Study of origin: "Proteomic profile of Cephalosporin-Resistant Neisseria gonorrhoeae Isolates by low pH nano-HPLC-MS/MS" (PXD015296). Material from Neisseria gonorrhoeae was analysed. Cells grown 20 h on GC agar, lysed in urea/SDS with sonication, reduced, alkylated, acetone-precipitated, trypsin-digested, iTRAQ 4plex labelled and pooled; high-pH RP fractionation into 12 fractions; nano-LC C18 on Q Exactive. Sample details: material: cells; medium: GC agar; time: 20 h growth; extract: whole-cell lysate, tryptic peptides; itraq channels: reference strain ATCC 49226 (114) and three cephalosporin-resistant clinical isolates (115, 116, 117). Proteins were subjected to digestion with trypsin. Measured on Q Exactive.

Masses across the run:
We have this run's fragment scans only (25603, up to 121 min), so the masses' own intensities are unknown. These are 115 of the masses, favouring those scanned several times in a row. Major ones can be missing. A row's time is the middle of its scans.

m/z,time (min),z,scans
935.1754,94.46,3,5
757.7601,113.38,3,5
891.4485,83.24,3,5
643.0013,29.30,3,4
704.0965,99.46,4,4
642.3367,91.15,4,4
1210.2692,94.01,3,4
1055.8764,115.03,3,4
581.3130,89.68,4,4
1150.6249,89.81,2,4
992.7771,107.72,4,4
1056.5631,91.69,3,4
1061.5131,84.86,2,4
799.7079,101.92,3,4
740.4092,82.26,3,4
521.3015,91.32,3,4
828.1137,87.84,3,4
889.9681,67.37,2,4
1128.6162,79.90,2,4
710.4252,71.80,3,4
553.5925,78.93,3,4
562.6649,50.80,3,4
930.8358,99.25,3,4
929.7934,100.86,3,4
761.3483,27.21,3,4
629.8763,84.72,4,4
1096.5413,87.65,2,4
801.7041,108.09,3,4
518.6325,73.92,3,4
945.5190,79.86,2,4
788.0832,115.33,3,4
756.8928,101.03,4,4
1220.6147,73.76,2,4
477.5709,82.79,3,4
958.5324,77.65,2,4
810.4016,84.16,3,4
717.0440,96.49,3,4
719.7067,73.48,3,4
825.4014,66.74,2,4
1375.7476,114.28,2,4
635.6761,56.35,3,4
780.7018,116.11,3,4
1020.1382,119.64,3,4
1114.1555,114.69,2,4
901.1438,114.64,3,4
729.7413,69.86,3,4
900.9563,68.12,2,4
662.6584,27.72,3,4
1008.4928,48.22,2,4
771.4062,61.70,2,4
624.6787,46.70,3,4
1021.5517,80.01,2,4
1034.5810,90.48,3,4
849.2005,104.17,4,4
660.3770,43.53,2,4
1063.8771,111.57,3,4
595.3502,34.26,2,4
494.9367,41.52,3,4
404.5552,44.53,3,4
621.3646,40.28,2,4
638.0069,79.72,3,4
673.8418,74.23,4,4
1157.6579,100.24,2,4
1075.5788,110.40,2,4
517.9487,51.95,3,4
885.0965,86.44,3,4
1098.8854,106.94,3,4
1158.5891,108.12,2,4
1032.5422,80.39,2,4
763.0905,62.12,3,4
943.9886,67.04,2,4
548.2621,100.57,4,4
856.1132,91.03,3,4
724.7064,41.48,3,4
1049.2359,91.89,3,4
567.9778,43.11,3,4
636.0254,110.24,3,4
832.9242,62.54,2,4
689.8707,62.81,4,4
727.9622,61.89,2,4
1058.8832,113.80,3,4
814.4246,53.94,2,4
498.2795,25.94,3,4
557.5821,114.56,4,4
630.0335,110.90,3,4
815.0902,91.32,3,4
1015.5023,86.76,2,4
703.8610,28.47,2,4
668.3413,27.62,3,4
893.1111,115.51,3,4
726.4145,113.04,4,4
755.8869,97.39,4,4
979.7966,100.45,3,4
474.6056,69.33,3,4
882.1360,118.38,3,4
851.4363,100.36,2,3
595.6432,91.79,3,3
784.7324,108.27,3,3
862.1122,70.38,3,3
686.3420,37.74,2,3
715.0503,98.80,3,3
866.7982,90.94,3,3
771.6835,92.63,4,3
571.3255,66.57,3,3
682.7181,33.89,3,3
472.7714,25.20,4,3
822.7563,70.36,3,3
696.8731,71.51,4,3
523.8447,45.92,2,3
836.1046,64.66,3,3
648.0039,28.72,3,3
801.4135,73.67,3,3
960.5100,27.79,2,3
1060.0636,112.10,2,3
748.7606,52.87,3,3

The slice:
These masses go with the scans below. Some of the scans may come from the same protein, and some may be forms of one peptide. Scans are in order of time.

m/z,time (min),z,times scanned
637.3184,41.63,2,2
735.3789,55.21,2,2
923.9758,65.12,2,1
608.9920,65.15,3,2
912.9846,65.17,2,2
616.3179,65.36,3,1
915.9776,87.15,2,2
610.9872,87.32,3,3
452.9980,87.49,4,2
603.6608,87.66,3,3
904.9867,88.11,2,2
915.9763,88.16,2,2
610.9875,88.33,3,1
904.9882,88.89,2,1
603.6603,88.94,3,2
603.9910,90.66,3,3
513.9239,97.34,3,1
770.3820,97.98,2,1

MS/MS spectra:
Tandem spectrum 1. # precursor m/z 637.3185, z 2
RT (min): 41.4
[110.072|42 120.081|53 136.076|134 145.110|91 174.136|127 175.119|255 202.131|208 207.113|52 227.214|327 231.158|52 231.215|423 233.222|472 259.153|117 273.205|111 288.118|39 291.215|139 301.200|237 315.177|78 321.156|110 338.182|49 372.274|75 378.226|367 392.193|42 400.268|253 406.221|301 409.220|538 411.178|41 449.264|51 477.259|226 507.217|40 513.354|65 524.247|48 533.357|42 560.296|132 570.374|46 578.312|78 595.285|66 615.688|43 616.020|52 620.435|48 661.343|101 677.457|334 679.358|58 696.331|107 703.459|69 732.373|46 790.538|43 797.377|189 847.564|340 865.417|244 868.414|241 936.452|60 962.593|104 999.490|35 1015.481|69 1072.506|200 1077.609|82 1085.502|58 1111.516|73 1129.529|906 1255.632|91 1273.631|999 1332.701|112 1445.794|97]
Peptide call: (itraq4)-GGFATTADAYR, probability 0.99
Matched peaks: 120.081 is F immonium, 136.076 is Y immonium, 145.110 is tag ion, 174.136 is a1, 175.119 is y1, 202.131 is b1, 231.158 is a2, 259.153 is b2, 288.118 is internal-TAD, 321.156 is y2-NH3, 338.182 is y2, 378.226 is a3, 392.193 is y3-NH3, 406.221 is b3, 409.220 is y3, 449.264 is a4, 477.259 is b4, 507.217 is y4-NH3, 524.247 is y4, 560.296 is b5-H2O, 578.312 is b5, 595.285 is y5, 661.343 is b6-H2O, 679.358 is b6, 696.331 is y6, 732.373 is b7-H2O, 797.377 is y7, 865.417 is b8, 868.414 is y8, 936.452 is b9, 1015.481 is y9, 1072.506 is y10, 1273.631 is prec

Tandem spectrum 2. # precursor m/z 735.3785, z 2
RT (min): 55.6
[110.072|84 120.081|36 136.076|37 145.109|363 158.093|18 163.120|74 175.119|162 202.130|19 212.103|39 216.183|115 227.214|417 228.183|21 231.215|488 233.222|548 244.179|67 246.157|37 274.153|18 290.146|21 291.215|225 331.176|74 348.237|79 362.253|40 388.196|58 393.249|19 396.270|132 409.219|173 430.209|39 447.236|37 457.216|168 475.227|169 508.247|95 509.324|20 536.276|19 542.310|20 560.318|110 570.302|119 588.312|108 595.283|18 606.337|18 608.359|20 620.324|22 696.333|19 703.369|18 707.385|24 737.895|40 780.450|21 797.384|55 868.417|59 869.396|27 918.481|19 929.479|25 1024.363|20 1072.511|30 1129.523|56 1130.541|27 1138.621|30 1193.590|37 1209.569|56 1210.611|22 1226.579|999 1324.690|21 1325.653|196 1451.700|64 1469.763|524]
Relative to scan 1, the neutral mass is about 196.12 Da heavier. The peaks in common include that scan's y1, y3, y5, y6, y7, y8 and y10.
Peptide call: (itraq4)-VPGGFATTADAYR, probability 0.99
Matched peaks: 120.081 is F immonium, 136.076 is Y immonium, 145.109 is tag ion, 158.093 is y1-NH3, 175.119 is y1, 212.103 is internal-PGG, 216.183 is a1, 244.179 is b1, 409.219 is y3, 430.209 is internal-PGGFA, 508.247 is y9 2+, 595.283 is y5, 696.333 is y6, 797.384 is y7, 868.417 is y8, 1072.511 is y10, 1129.523 is y11, 1209.569 is y12-NH3, 1226.579 is y12

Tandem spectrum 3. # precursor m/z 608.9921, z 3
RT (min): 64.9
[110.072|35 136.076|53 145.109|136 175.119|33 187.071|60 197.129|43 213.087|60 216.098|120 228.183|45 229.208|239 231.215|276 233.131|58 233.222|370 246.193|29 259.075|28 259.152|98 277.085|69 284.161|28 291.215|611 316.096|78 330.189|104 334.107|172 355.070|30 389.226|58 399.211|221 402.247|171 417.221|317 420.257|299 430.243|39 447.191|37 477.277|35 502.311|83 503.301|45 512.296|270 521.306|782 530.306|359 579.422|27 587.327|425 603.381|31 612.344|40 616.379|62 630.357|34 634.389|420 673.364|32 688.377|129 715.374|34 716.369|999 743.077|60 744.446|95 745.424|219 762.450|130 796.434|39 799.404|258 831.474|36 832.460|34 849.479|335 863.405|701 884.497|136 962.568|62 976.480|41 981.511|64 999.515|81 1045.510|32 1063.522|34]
Peptide call: (itraq4)-NASLGEM(ox)ISQLTEK(itraq4), probability 0.99
Matched peaks: 145.109 is tag ion, 187.071 is internal-GE, 216.098 is internal-SQ, 259.075 is internal-EM(ox)-H2O, 259.152 is b1, 277.085 is internal-EM(ox), 291.215 is y1, 316.096 is internal-GEM(ox)-H2O, 330.189 is b2, 334.107 is internal-GEM(ox), 389.226 is a3, 399.211 is b3-H2O, 402.247 is y2-H2O, 417.221 is b3, 420.257 is y2, 447.191 is internal-LGEM(ox), 502.311 is a4, 512.296 is b4-H2O, 521.306 is y3, 530.306 is b4, 587.327 is b5, 616.379 is y4-H2O, 634.389 is y4, 688.377 is a6, 716.369 is b6, 745.424 is y5-NH3, 762.450 is y5, 799.404 is b7-CH4SO, 831.474 is y6-H2O, 832.460 is y6-NH3, 849.479 is y6, 863.405 is b7, 962.568 is y7, 976.480 is b8, 1045.510 is b9-H2O, 1063.522 is b9

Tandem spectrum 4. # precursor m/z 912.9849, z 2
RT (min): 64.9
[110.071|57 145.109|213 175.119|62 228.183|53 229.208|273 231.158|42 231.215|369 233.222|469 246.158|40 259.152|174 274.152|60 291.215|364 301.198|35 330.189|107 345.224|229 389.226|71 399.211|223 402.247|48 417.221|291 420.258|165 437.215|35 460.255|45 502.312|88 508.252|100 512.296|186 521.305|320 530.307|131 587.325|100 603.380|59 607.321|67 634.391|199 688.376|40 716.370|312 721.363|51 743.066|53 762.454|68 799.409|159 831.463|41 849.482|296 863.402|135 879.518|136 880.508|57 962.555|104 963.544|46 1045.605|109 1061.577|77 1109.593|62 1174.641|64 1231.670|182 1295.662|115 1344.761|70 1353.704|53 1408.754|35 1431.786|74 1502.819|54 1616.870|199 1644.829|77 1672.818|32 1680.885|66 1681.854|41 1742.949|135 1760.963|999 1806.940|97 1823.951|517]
The same neutral mass as scan 3, at another charge and at about the same time. Shared peaks include that scan's b7, y1, y2, y3, y4, y5, y6 and y7.
Peptide call: (itraq4)-NASLGEM(ox)ISQLTEK(itraq4), probability 0.99
Matched peaks: 145.109 is tag ion, 231.158 is a1, 259.152 is b1, 291.215 is y1, 330.189 is b2, 389.226 is a3, 399.211 is b3-H2O, 402.247 is y2-H2O, 417.221 is b3, 420.258 is y2, 502.312 is a4, 512.296 is b4-H2O, 521.305 is y3, 530.307 is b4, 587.325 is b5, 634.391 is y4, 688.376 is a6, 716.370 is b6, 762.454 is y5, 799.409 is b7-CH4SO, 831.463 is y6-H2O, 849.482 is y6, 863.402 is b7, 962.555 is y7, 1045.605 is y8-CH4SO, 1109.593 is y8, 1174.641 is y9-CH4SO, 1231.670 is y10-CH4SO, 1295.662 is y10, 1408.754 is y11, 1431.786 is y12-CH4SO, 1502.819 is y13-CH4SO

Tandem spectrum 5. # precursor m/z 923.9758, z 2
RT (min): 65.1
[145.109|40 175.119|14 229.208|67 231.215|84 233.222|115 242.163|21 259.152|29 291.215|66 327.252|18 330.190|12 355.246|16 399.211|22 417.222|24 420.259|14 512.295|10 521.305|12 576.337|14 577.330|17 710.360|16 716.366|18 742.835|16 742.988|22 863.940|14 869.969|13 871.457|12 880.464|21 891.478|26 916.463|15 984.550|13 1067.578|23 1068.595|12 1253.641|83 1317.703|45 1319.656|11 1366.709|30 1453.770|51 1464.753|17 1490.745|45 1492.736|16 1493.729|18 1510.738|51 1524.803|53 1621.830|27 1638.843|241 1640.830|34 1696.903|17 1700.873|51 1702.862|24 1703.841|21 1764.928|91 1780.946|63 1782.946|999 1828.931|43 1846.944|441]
Peptide call: unknown

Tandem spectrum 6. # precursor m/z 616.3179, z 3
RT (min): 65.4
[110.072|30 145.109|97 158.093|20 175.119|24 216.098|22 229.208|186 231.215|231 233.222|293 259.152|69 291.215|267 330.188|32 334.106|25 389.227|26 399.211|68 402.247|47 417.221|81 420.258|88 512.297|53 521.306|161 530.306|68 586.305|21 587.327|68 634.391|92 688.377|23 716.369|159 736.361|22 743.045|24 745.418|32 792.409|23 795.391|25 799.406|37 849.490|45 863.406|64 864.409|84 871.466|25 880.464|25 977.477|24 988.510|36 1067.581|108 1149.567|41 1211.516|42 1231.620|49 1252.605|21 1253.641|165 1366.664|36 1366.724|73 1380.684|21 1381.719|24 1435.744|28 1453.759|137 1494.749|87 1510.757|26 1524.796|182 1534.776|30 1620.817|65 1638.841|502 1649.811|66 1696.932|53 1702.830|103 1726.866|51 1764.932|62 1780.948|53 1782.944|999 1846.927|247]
Peptide call: unidentified

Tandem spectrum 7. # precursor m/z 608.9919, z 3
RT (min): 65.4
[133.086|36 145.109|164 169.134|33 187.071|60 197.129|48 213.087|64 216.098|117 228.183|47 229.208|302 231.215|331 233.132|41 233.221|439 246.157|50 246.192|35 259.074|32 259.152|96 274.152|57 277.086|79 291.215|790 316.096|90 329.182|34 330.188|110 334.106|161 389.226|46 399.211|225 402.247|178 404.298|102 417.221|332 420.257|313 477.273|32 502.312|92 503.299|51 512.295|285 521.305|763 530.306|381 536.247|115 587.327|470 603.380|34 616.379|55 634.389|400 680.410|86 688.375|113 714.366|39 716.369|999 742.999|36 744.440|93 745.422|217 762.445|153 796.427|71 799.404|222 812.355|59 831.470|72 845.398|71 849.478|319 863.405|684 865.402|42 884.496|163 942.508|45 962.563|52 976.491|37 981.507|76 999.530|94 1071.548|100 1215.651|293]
The same precursor as scan 3. Shared peaks include that scan's b8, y1, y2, y3, y4, y5, y6 and y7.
Peptide call: (itraq4)-NASLGEM(ox)ISQLTEK(itraq4), probability 0.99
Matched peaks: 145.109 is tag ion, 187.071 is internal-GE, 216.098 is internal-SQ, 259.074 is internal-EM(ox)-H2O, 259.152 is b1, 277.086 is internal-EM(ox), 291.215 is y1, 316.096 is internal-GEM(ox)-H2O, 329.182 is internal-ISQ, 330.188 is b2, 334.106 is internal-GEM(ox), 389.226 is a3, 399.211 is b3-H2O, 402.247 is y2-H2O, 417.221 is b3, 420.257 is y2, 502.312 is a4, 503.299 is y3-H2O, 512.295 is b4-H2O, 521.305 is y3, 530.306 is b4, 587.327 is b5, 616.379 is y4-H2O, 634.389 is y4, 688.375 is a6, 716.369 is b6, 744.440 is y5-H2O, 745.422 is y5-NH3, 762.445 is y5, 799.404 is b7-CH4SO, 831.470 is y6-H2O, 845.398 is b7-H2O, 849.478 is y6, 863.405 is b7, 962.563 is y7, 976.491 is b8
Probably mixed in: (itraq4)-EFDFEIK(itraq4) [z=2] - 404.298 is y2, 536.247 is b3, 680.410 is y4, 812.355 is b5, 942.508 is y6

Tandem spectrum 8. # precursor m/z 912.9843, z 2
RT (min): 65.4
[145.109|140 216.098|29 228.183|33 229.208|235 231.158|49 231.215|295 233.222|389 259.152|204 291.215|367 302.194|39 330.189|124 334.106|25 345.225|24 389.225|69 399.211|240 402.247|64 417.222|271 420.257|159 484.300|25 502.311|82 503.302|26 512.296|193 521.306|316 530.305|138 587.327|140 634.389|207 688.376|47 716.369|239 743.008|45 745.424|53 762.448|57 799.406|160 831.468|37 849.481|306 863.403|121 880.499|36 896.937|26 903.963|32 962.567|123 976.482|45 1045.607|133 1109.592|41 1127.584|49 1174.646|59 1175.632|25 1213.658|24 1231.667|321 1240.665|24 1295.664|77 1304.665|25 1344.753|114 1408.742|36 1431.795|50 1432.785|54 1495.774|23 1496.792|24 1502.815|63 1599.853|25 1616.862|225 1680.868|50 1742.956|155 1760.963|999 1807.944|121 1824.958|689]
Same neutral mass as scan 7, at another charge and at about the same time. Recurring here: that scan's b8, y1, y2, y3, y4, y5, y6 and y7.
Peptide call: (itraq4)-NASLGEM(ox)ISQLTEK(itraq4), probability 0.99
Matched peaks: 145.109 is tag ion, 216.098 is internal-SQ, 231.158 is a1, 259.152 is b1, 291.215 is y1, 302.194 is a2, 330.189 is b2, 334.106 is internal-GEM(ox), 389.225 is a3, 399.211 is b3-H2O, 402.247 is y2-H2O, 417.222 is b3, 420.257 is y2, 502.311 is a4, 512.296 is b4-H2O, 521.306 is y3, 530.305 is b4, 587.327 is b5, 634.389 is y4, 688.376 is a6, 716.369 is b6, 745.424 is y5-NH3, 762.448 is y5, 799.406 is b7-CH4SO, 831.468 is y6-H2O, 849.481 is y6, 863.403 is b7, 962.567 is y7, 976.482 is b8, 1045.607 is y8-CH4SO, 1109.592 is y8, 1127.584 is b10-CH4SO, 1174.646 is y9-CH4SO, 1231.667 is y10-CH4SO, 1240.665 is b11-CH4SO, 1295.664 is y10, 1304.665 is b11, 1344.753 is y11-CH4SO, 1408.742 is y11, 1495.774 is y12, 1502.815 is y13-CH4SO, 1824.958 is prec

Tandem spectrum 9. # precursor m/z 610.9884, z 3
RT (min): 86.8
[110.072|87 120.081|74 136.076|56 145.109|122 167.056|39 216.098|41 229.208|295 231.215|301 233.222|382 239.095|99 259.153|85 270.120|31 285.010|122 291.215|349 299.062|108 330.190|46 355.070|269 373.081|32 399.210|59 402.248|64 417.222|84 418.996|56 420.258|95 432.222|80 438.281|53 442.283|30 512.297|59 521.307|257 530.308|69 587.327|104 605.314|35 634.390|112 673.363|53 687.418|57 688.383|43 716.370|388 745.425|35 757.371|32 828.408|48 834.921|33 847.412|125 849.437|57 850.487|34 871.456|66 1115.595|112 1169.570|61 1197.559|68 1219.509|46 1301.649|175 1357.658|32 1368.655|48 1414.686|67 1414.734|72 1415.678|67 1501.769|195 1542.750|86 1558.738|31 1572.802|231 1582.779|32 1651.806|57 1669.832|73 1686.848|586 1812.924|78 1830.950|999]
Peptide call: unknown

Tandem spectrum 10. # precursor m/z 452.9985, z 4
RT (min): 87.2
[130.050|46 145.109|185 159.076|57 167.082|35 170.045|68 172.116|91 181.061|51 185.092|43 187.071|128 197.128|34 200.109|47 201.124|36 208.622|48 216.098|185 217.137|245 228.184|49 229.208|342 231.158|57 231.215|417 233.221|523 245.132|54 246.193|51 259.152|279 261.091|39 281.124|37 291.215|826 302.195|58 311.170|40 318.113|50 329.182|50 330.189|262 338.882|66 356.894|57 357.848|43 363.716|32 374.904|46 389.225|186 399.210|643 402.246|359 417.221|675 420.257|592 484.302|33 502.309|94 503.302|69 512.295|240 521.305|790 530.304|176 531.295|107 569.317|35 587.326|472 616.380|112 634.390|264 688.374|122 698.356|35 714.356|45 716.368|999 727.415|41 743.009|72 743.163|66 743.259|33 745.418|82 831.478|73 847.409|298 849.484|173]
Compared with scan 7, this peptide measures about 15.99 Da lighter. The peaks in common include that scan's b4, b5, b6, y1, y2, y3, y4 and y6. Moved by the same mass: that scan's b7 to 847.409.
Peptide call: (itraq4)-NASLGEMISQLTEK(itraq4), probability 0.99
Matched peaks: 145.109 is tag ion, 159.076 is internal-AS, 187.071 is internal-GE, 201.124 is internal-SL, 216.098 is internal-SQ, 217.137 is internal-MI-CO, 231.158 is a1, 245.132 is internal-MI, 259.152 is b1, 261.091 is internal-EM, 291.215 is y1, 302.195 is a2, 311.170 is internal-ISQ-H2O, 318.113 is internal-GEM, 329.182 is internal-ISQ, 330.189 is b2, 389.225 is a3, 399.210 is b3-H2O, 402.246 is y2-H2O, 417.221 is b3, 420.257 is y2, 502.309 is a4, 512.295 is b4-H2O, 521.305 is y3, 530.304 is b4, 569.317 is b5-H2O, 587.326 is b5, 616.380 is y4-H2O, 634.390 is y4, 688.374 is a6, 698.356 is b6-H2O, 716.368 is b6, 745.418 is y5-NH3, 847.409 is b7, 849.484 is y6

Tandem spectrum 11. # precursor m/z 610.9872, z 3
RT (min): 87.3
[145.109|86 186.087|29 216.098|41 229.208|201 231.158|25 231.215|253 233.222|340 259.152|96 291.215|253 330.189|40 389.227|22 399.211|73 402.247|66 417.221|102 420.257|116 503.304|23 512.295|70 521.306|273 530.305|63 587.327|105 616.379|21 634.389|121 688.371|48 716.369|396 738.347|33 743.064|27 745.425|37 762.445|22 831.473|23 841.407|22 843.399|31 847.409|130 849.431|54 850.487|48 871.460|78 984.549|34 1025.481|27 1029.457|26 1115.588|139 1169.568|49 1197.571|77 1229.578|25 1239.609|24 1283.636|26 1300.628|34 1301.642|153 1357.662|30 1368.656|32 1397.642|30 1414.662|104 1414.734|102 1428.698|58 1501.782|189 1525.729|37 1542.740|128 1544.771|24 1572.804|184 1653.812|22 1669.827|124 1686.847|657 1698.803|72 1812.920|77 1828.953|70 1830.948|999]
Peptide call: no peptide assigned

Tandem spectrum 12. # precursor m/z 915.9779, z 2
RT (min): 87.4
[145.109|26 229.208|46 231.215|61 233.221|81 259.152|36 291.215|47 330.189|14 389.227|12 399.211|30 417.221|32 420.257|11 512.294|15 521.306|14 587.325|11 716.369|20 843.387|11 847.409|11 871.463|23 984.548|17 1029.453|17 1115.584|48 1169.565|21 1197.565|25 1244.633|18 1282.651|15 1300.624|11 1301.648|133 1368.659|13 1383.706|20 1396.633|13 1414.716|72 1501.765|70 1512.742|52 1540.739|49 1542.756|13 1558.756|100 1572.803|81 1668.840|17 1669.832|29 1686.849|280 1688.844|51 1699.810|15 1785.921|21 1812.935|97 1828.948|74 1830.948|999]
Peptide call: none found

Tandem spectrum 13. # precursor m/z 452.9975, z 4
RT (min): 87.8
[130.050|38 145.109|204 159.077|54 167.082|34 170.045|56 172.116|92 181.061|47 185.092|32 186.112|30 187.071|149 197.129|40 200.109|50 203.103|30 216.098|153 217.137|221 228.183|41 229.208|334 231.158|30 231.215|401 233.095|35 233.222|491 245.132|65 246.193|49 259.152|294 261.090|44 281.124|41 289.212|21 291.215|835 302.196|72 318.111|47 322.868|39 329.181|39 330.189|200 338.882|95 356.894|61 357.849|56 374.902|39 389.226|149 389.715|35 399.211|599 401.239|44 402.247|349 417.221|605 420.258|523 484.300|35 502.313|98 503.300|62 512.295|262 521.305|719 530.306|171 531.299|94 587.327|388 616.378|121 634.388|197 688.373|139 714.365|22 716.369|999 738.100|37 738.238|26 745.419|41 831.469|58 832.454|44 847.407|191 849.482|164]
Same precursor as scan 10. Shared peaks include scan 10's b5, b6, b7, y1, y2, y3, y4 and y6.
Peptide call: (itraq4)-NASLGEMISQLTEK(itraq4), probability 0.99
Matched peaks: 145.109 is tag ion, 159.077 is internal-AS, 187.071 is internal-GE, 216.098 is internal-SQ, 217.137 is internal-MI-CO, 231.158 is a1, 233.095 is internal-EM-CO, 245.132 is internal-MI, 259.152 is b1, 261.090 is internal-EM, 291.215 is y1, 302.196 is a2, 318.111 is internal-GEM, 329.181 is internal-ISQ, 330.189 is b2, 389.226 is a3, 399.211 is b3-H2O, 402.247 is y2-H2O, 417.221 is b3, 420.258 is y2, 502.313 is a4, 512.295 is b4-H2O, 521.305 is y3, 530.306 is b4, 587.327 is b5, 616.378 is y4-H2O, 634.388 is y4, 688.373 is y11-NH3 2+, 716.369 is b6, 745.419 is y5-NH3, 831.469 is y6-H2O, 832.454 is y6-NH3, 847.407 is b7, 849.482 is y6

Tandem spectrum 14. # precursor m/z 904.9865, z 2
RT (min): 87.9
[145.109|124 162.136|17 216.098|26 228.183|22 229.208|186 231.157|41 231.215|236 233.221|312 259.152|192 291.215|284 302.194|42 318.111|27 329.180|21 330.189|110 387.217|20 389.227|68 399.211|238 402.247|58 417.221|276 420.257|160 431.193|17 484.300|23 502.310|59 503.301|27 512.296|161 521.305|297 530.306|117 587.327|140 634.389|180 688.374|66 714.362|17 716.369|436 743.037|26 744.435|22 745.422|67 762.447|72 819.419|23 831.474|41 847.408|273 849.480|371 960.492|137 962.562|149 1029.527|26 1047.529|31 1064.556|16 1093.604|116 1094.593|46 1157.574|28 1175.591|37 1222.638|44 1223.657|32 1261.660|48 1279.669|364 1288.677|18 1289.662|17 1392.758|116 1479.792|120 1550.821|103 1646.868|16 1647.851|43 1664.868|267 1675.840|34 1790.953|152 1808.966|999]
Same neutral mass as scan 13, at another charge and at about the same time. Shared peaks include scan 13's b5, b6, b7, y1, y2, y3, y4 and y6.
Peptide call: (itraq4)-NASLGEMISQLTEK(itraq4), probability 0.99
Matched peaks: 145.109 is tag ion, 216.098 is internal-SQ, 231.157 is a1, 259.152 is b1, 291.215 is y1, 302.194 is a2, 318.111 is internal-GEM, 329.180 is internal-ISQ, 330.189 is b2, 389.227 is a3, 399.211 is b3-H2O, 402.247 is y2-H2O, 417.221 is b3, 420.257 is y2, 431.193 is internal-LGEM, 502.310 is a4, 512.296 is b4-H2O, 521.305 is y3, 530.306 is b4, 587.327 is b5, 634.389 is y4, 688.374 is a6, 716.369 is b6, 744.435 is y5-H2O, 745.422 is y5-NH3, 762.447 is y5, 819.419 is a7, 831.474 is y6-H2O, 847.408 is b7, 849.480 is y6, 960.492 is b8, 962.562 is y7, 1047.529 is b9, 1093.604 is y8, 1157.574 is b10-H2O, 1175.591 is b10, 1222.638 is y9, 1261.660 is y10-H2O, 1279.669 is y10, 1288.677 is b11, 1392.758 is y11, 1479.792 is y12, 1550.821 is y13, 1808.966 is prec

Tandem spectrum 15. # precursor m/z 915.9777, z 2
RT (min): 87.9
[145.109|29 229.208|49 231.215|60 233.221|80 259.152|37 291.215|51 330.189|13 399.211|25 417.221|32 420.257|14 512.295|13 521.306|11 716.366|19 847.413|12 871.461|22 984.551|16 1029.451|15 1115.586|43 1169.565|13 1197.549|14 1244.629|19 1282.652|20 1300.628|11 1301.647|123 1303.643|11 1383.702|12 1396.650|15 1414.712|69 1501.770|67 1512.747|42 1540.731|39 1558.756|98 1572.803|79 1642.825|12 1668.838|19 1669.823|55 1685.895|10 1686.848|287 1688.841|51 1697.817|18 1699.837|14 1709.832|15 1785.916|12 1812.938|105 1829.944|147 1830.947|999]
Peptide call: no reliable match

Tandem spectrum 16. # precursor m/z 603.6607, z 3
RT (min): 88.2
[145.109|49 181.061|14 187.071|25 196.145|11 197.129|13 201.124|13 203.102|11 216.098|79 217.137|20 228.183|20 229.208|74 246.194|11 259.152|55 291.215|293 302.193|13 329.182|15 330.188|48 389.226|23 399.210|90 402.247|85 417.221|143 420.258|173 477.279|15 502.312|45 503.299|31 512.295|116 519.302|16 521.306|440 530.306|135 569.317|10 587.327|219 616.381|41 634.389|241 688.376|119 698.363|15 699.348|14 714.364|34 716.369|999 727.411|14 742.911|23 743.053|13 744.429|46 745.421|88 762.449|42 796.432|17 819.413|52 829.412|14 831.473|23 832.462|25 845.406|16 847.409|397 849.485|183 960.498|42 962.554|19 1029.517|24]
The same neutral mass as scan 13, at another charge and at about the same time. Shared peaks include that scan's b5, b6, b7, y1, y2, y3, y4 and y6.
Peptide call: (itraq4)-NASLGEMISQLTEK(itraq4), probability 0.99
Matched peaks: 145.109 is tag ion, 187.071 is internal-GE, 201.124 is internal-SL, 216.098 is internal-SQ, 259.152 is b1, 291.215 is y1, 302.193 is a2, 329.182 is internal-ISQ, 330.188 is b2, 389.226 is a3, 399.210 is b3-H2O, 402.247 is y2-H2O, 417.221 is b3, 420.258 is y2, 502.312 is a4, 503.299 is y3-H2O, 512.295 is b4-H2O, 521.306 is y3, 530.306 is b4, 569.317 is b5-H2O, 587.327 is b5, 616.381 is y4-H2O, 634.389 is y4, 688.376 is a6, 698.363 is b6-H2O, 699.348 is b6-NH3, 716.369 is b6, 745.421 is y5-NH3, 762.449 is y5, 819.413 is a7, 831.473 is y6-H2O, 847.409 is b7, 849.485 is y6, 960.498 is b8, 1029.517 is b9-H2O

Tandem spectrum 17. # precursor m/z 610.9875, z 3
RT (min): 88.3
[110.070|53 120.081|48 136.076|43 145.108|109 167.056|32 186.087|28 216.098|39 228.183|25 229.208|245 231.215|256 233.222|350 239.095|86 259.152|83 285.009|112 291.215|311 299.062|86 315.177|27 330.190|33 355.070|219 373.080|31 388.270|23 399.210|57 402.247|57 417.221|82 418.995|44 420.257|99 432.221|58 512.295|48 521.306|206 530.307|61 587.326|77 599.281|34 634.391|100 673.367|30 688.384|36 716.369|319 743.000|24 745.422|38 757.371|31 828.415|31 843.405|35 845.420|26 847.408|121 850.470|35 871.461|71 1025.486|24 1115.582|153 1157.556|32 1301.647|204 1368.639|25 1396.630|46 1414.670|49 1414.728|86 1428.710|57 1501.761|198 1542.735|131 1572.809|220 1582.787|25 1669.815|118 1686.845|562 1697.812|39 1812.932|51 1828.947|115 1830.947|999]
Peptide call: no peptide assigned

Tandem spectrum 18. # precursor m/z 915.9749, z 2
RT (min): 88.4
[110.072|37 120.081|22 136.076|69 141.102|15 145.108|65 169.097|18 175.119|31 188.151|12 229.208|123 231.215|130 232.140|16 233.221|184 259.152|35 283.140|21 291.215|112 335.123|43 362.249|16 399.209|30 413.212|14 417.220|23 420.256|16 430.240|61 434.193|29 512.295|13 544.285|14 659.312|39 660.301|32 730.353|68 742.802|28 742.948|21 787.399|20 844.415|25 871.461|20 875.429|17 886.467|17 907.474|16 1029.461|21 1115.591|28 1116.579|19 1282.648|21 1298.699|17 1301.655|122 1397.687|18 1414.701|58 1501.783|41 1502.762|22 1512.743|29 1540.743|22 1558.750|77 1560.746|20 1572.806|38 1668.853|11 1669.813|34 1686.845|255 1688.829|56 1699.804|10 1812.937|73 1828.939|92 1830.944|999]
Peptide call: (itraq4)-NASLGEMISQLTEK(itraq4), carrying a sodium ion in place of a proton (+21.982 Da) at an undetermined site, probability 0.40
Matched peaks: 145.108 is tag ion, 259.152 is b1, 291.215 is y1, 399.209 is b3-H2O, 417.220 is b3, 512.295 is b4-H2O, 871.461 is y6, 907.474 is prec-NH3 2+, 1115.591 is y8, 1301.655 is y10, 1501.783 is y12, 1512.743 is a13, 1540.743 is b13, 1572.806 is y13, 1830.944 is prec

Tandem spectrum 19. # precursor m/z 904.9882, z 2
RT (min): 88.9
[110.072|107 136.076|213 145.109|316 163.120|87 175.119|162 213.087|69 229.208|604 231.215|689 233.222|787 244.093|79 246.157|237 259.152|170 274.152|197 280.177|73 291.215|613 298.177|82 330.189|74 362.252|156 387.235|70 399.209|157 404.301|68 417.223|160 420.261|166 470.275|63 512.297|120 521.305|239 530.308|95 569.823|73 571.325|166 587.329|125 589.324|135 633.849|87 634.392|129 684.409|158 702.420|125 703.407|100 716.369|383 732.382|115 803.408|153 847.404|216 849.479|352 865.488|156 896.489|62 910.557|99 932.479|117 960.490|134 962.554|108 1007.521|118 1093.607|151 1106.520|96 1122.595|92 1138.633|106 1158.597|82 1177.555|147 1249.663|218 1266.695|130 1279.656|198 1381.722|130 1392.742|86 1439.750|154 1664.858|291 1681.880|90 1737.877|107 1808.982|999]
The same neutral mass as scan 13, in a different charge state. The peaks in common include that scan's b5, b6, b7, y1, y2, y3, y4 and y6.
Peptide call: (itraq4)-NASLGEMISQLTEK(itraq4), probability 0.99
Matched peaks: 145.109 is tag ion, 259.152 is b1, 291.215 is y1, 330.189 is b2, 399.209 is b3-H2O, 417.223 is b3, 420.261 is y2, 512.297 is b4-H2O, 521.305 is y3, 530.308 is b4, 587.329 is b5, 634.392 is y4, 716.369 is b6, 847.404 is b7, 849.479 is y6, 896.489 is prec-NH3 2+, 960.490 is b8, 962.554 is y7, 1093.607 is y8, 1279.656 is y10, 1392.742 is y11

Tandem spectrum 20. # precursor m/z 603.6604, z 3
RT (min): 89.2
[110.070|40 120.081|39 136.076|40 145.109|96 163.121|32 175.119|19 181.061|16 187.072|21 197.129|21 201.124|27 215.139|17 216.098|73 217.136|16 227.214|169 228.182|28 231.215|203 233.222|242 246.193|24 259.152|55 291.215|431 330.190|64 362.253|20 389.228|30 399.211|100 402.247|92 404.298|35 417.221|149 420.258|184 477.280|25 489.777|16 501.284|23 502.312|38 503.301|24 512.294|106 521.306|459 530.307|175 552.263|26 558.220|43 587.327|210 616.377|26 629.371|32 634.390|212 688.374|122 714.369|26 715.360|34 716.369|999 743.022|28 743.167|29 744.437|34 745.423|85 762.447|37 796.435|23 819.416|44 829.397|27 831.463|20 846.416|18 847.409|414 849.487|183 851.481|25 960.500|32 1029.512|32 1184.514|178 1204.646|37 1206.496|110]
The same precursor as scan 16. Shared peaks include scan 16's b7, b8, y1, y2, y3, y4, y5 and y6.
Peptide call: (itraq4)-NASLGEMISQLTEK(itraq4), probability 0.99
Matched peaks: 145.109 is tag ion, 187.072 is internal-GE, 197.129 is internal-LT-H2O, 201.124 is internal-SL, 215.139 is internal-LT, 216.098 is internal-SQ, 259.152 is b1, 291.215 is y1, 330.190 is b2, 389.228 is a3, 399.211 is b3-H2O, 402.247 is y2-H2O, 417.221 is b3, 420.258 is y2, 502.312 is a4, 512.294 is b4-H2O, 521.306 is y3, 530.307 is b4, 587.327 is b5, 616.377 is y4-H2O, 634.390 is y4, 688.374 is a6, 716.369 is b6, 744.437 is y5-H2O, 745.423 is y5-NH3, 762.447 is y5, 819.416 is a7, 829.397 is b7-H2O, 831.463 is y6-H2O, 847.409 is b7, 849.487 is y6, 960.500 is b8, 1029.512 is b9-H2O, 1204.646 is y9-H2O

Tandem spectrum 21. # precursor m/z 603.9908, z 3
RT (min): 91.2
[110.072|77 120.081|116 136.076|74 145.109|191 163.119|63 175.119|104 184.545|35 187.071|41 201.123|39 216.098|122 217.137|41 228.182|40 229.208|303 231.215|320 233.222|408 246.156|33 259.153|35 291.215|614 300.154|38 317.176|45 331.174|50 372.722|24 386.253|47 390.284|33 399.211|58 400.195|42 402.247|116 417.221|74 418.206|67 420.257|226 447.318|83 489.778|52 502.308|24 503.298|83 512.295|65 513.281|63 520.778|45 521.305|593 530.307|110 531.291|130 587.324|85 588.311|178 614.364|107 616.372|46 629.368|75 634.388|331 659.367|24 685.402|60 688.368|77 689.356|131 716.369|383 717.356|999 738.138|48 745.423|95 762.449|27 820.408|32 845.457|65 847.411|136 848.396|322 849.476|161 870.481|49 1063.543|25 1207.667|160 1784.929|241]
Peptide call: (itraq4)-N(deam)ASLGEMISQLTEK(itraq4), probability 0.45; alternatively (itraq4)-NASLGEMISQLTEK(itraq4) with an M+1 precursor, probability 0.40
The extra dalton could be deamidation or an isotope peak.
Matched peaks under the best match: 145.109 is tag ion, 187.071 is internal-GE, 201.123 is internal-SL, 216.098 is internal-SQ, 291.215 is y1, 300.154 is internal-LGE, 331.174 is b2, 372.722 is y5-H2O 2+, 400.195 is b3-H2O, 402.247 is y2-H2O, 418.206 is b3, 420.257 is y2, 503.298 is y3-H2O, 513.281 is b4-H2O, 521.305 is y3, 531.291 is b4, 588.311 is b5, 634.388 is y4, 688.368 is y11-NH3 2+, 689.356 is a6, 717.356 is b6, 745.423 is y5-NH3, 762.449 is y5, 848.396 is b7, 849.476 is y6

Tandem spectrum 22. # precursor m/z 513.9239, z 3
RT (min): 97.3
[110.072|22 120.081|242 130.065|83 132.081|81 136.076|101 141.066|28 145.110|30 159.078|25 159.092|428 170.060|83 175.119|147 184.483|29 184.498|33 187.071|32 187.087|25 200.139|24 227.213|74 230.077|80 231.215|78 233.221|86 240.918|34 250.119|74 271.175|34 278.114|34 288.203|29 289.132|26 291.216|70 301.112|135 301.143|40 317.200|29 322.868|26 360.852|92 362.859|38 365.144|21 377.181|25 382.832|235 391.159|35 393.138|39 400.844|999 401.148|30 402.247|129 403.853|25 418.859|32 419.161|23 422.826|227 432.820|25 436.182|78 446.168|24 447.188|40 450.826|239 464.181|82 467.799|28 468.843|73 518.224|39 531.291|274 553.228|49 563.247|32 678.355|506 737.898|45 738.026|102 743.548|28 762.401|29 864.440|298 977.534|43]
Peptide call: ADNYVIWFENLR, probability 0.99
Matched peaks: 120.081 is F immonium, 136.076 is Y immonium, 159.078 is a2, 159.092 is W immonium, 175.119 is y1, 187.071 is b2, 230.077 is internal-DN, 250.119 is internal-NY-CO, 271.175 is y2-NH3, 278.114 is internal-NY, 288.203 is y2, 301.112 is b3, 377.181 is internal-NYV, 391.159 is internal-FEN, 393.138 is internal-DNY, 402.247 is y3, 436.182 is a4, 446.168 is b4-H2O, 464.181 is b4, 531.291 is y4, 563.247 is b5, 678.355 is y5, 864.440 is y6, 977.534 is y7

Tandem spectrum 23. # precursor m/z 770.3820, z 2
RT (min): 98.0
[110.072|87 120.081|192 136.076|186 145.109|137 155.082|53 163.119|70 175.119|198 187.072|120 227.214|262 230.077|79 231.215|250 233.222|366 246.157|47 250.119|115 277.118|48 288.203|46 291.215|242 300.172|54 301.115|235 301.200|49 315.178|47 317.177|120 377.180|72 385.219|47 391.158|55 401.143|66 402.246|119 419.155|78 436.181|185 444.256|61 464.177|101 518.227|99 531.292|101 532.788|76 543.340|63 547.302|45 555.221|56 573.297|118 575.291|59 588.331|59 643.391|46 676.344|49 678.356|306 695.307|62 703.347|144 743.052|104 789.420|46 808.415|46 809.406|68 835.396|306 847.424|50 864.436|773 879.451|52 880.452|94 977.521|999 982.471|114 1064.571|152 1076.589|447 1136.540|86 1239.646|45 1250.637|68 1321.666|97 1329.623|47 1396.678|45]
The same neutral mass as scan 22, at another charge. The peaks in common include that scan's b4, y1, y2, y3, y4, y5, y6 and y7.
Peptide call: ADNYVIWFENLR, probability 0.99
Matched peaks: 120.081 is F immonium, 136.076 is Y immonium, 175.119 is y1, 187.072 is b2, 230.077 is internal-DN, 277.118 is internal-FE, 288.203 is y2, 300.172 is internal-IW, 301.115 is b3, 377.180 is internal-NYV, 385.219 is y3-NH3, 391.158 is internal-FEN, 402.246 is y3, 436.181 is a4, 464.177 is b4, 531.292 is y4, 678.356 is y5, 864.436 is y6, 977.521 is y7, 1076.589 is y8, 1239.646 is y9

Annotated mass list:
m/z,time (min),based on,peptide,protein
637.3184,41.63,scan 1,(itraq4)-GGFATTADAYR,ppsA
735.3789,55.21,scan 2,(itraq4)-VPGGFATTADAYR,ppsA
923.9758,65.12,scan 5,unknown,-
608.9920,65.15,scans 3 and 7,(itraq4)-NASLGEM(ox)ISQLTEK(itraq4),ppsA
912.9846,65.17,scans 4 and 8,(itraq4)-NASLGEM(ox)ISQLTEK(itraq4),ppsA
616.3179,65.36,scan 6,unknown,-
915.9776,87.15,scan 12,unknown,-
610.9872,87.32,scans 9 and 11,unknown,-
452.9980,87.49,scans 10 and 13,(itraq4)-NASLGEMISQLTEK(itraq4),ppsA
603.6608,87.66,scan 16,(itraq4)-NASLGEMISQLTEK(itraq4),ppsA
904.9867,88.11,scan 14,(itraq4)-NASLGEMISQLTEK(itraq4),ppsA
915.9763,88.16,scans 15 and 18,"(itraq4)-NASLGEMISQLTEK(itraq4) plus a sodium ion in place of a proton (+21.982 Da), site not determined (only a guess)","ppsA, if the peptide is right"
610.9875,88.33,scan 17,unknown,-
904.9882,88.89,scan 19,(itraq4)-NASLGEMISQLTEK(itraq4),ppsA
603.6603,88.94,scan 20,(itraq4)-NASLGEMISQLTEK(itraq4),ppsA
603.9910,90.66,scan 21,(itraq4)-N(deam)ASLGEMISQLTEK(itraq4) (uncertain),ppsA
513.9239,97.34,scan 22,ADNYVIWFENLR,ppsA
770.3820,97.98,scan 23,ADNYVIWFENLR,ppsA

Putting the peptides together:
- Scans 1, 2, 3, 4, 7, 8, 10, 13, 14, 16, 19, 20, 21, 22 and 23: 4 peptides of Phosphoenolpyruvate synthase (ppsA, A0AB74ECK9). These scans cover residues 2-13, 24-37 and 41-53 of its 794 residues. Scan 18 may belong here too.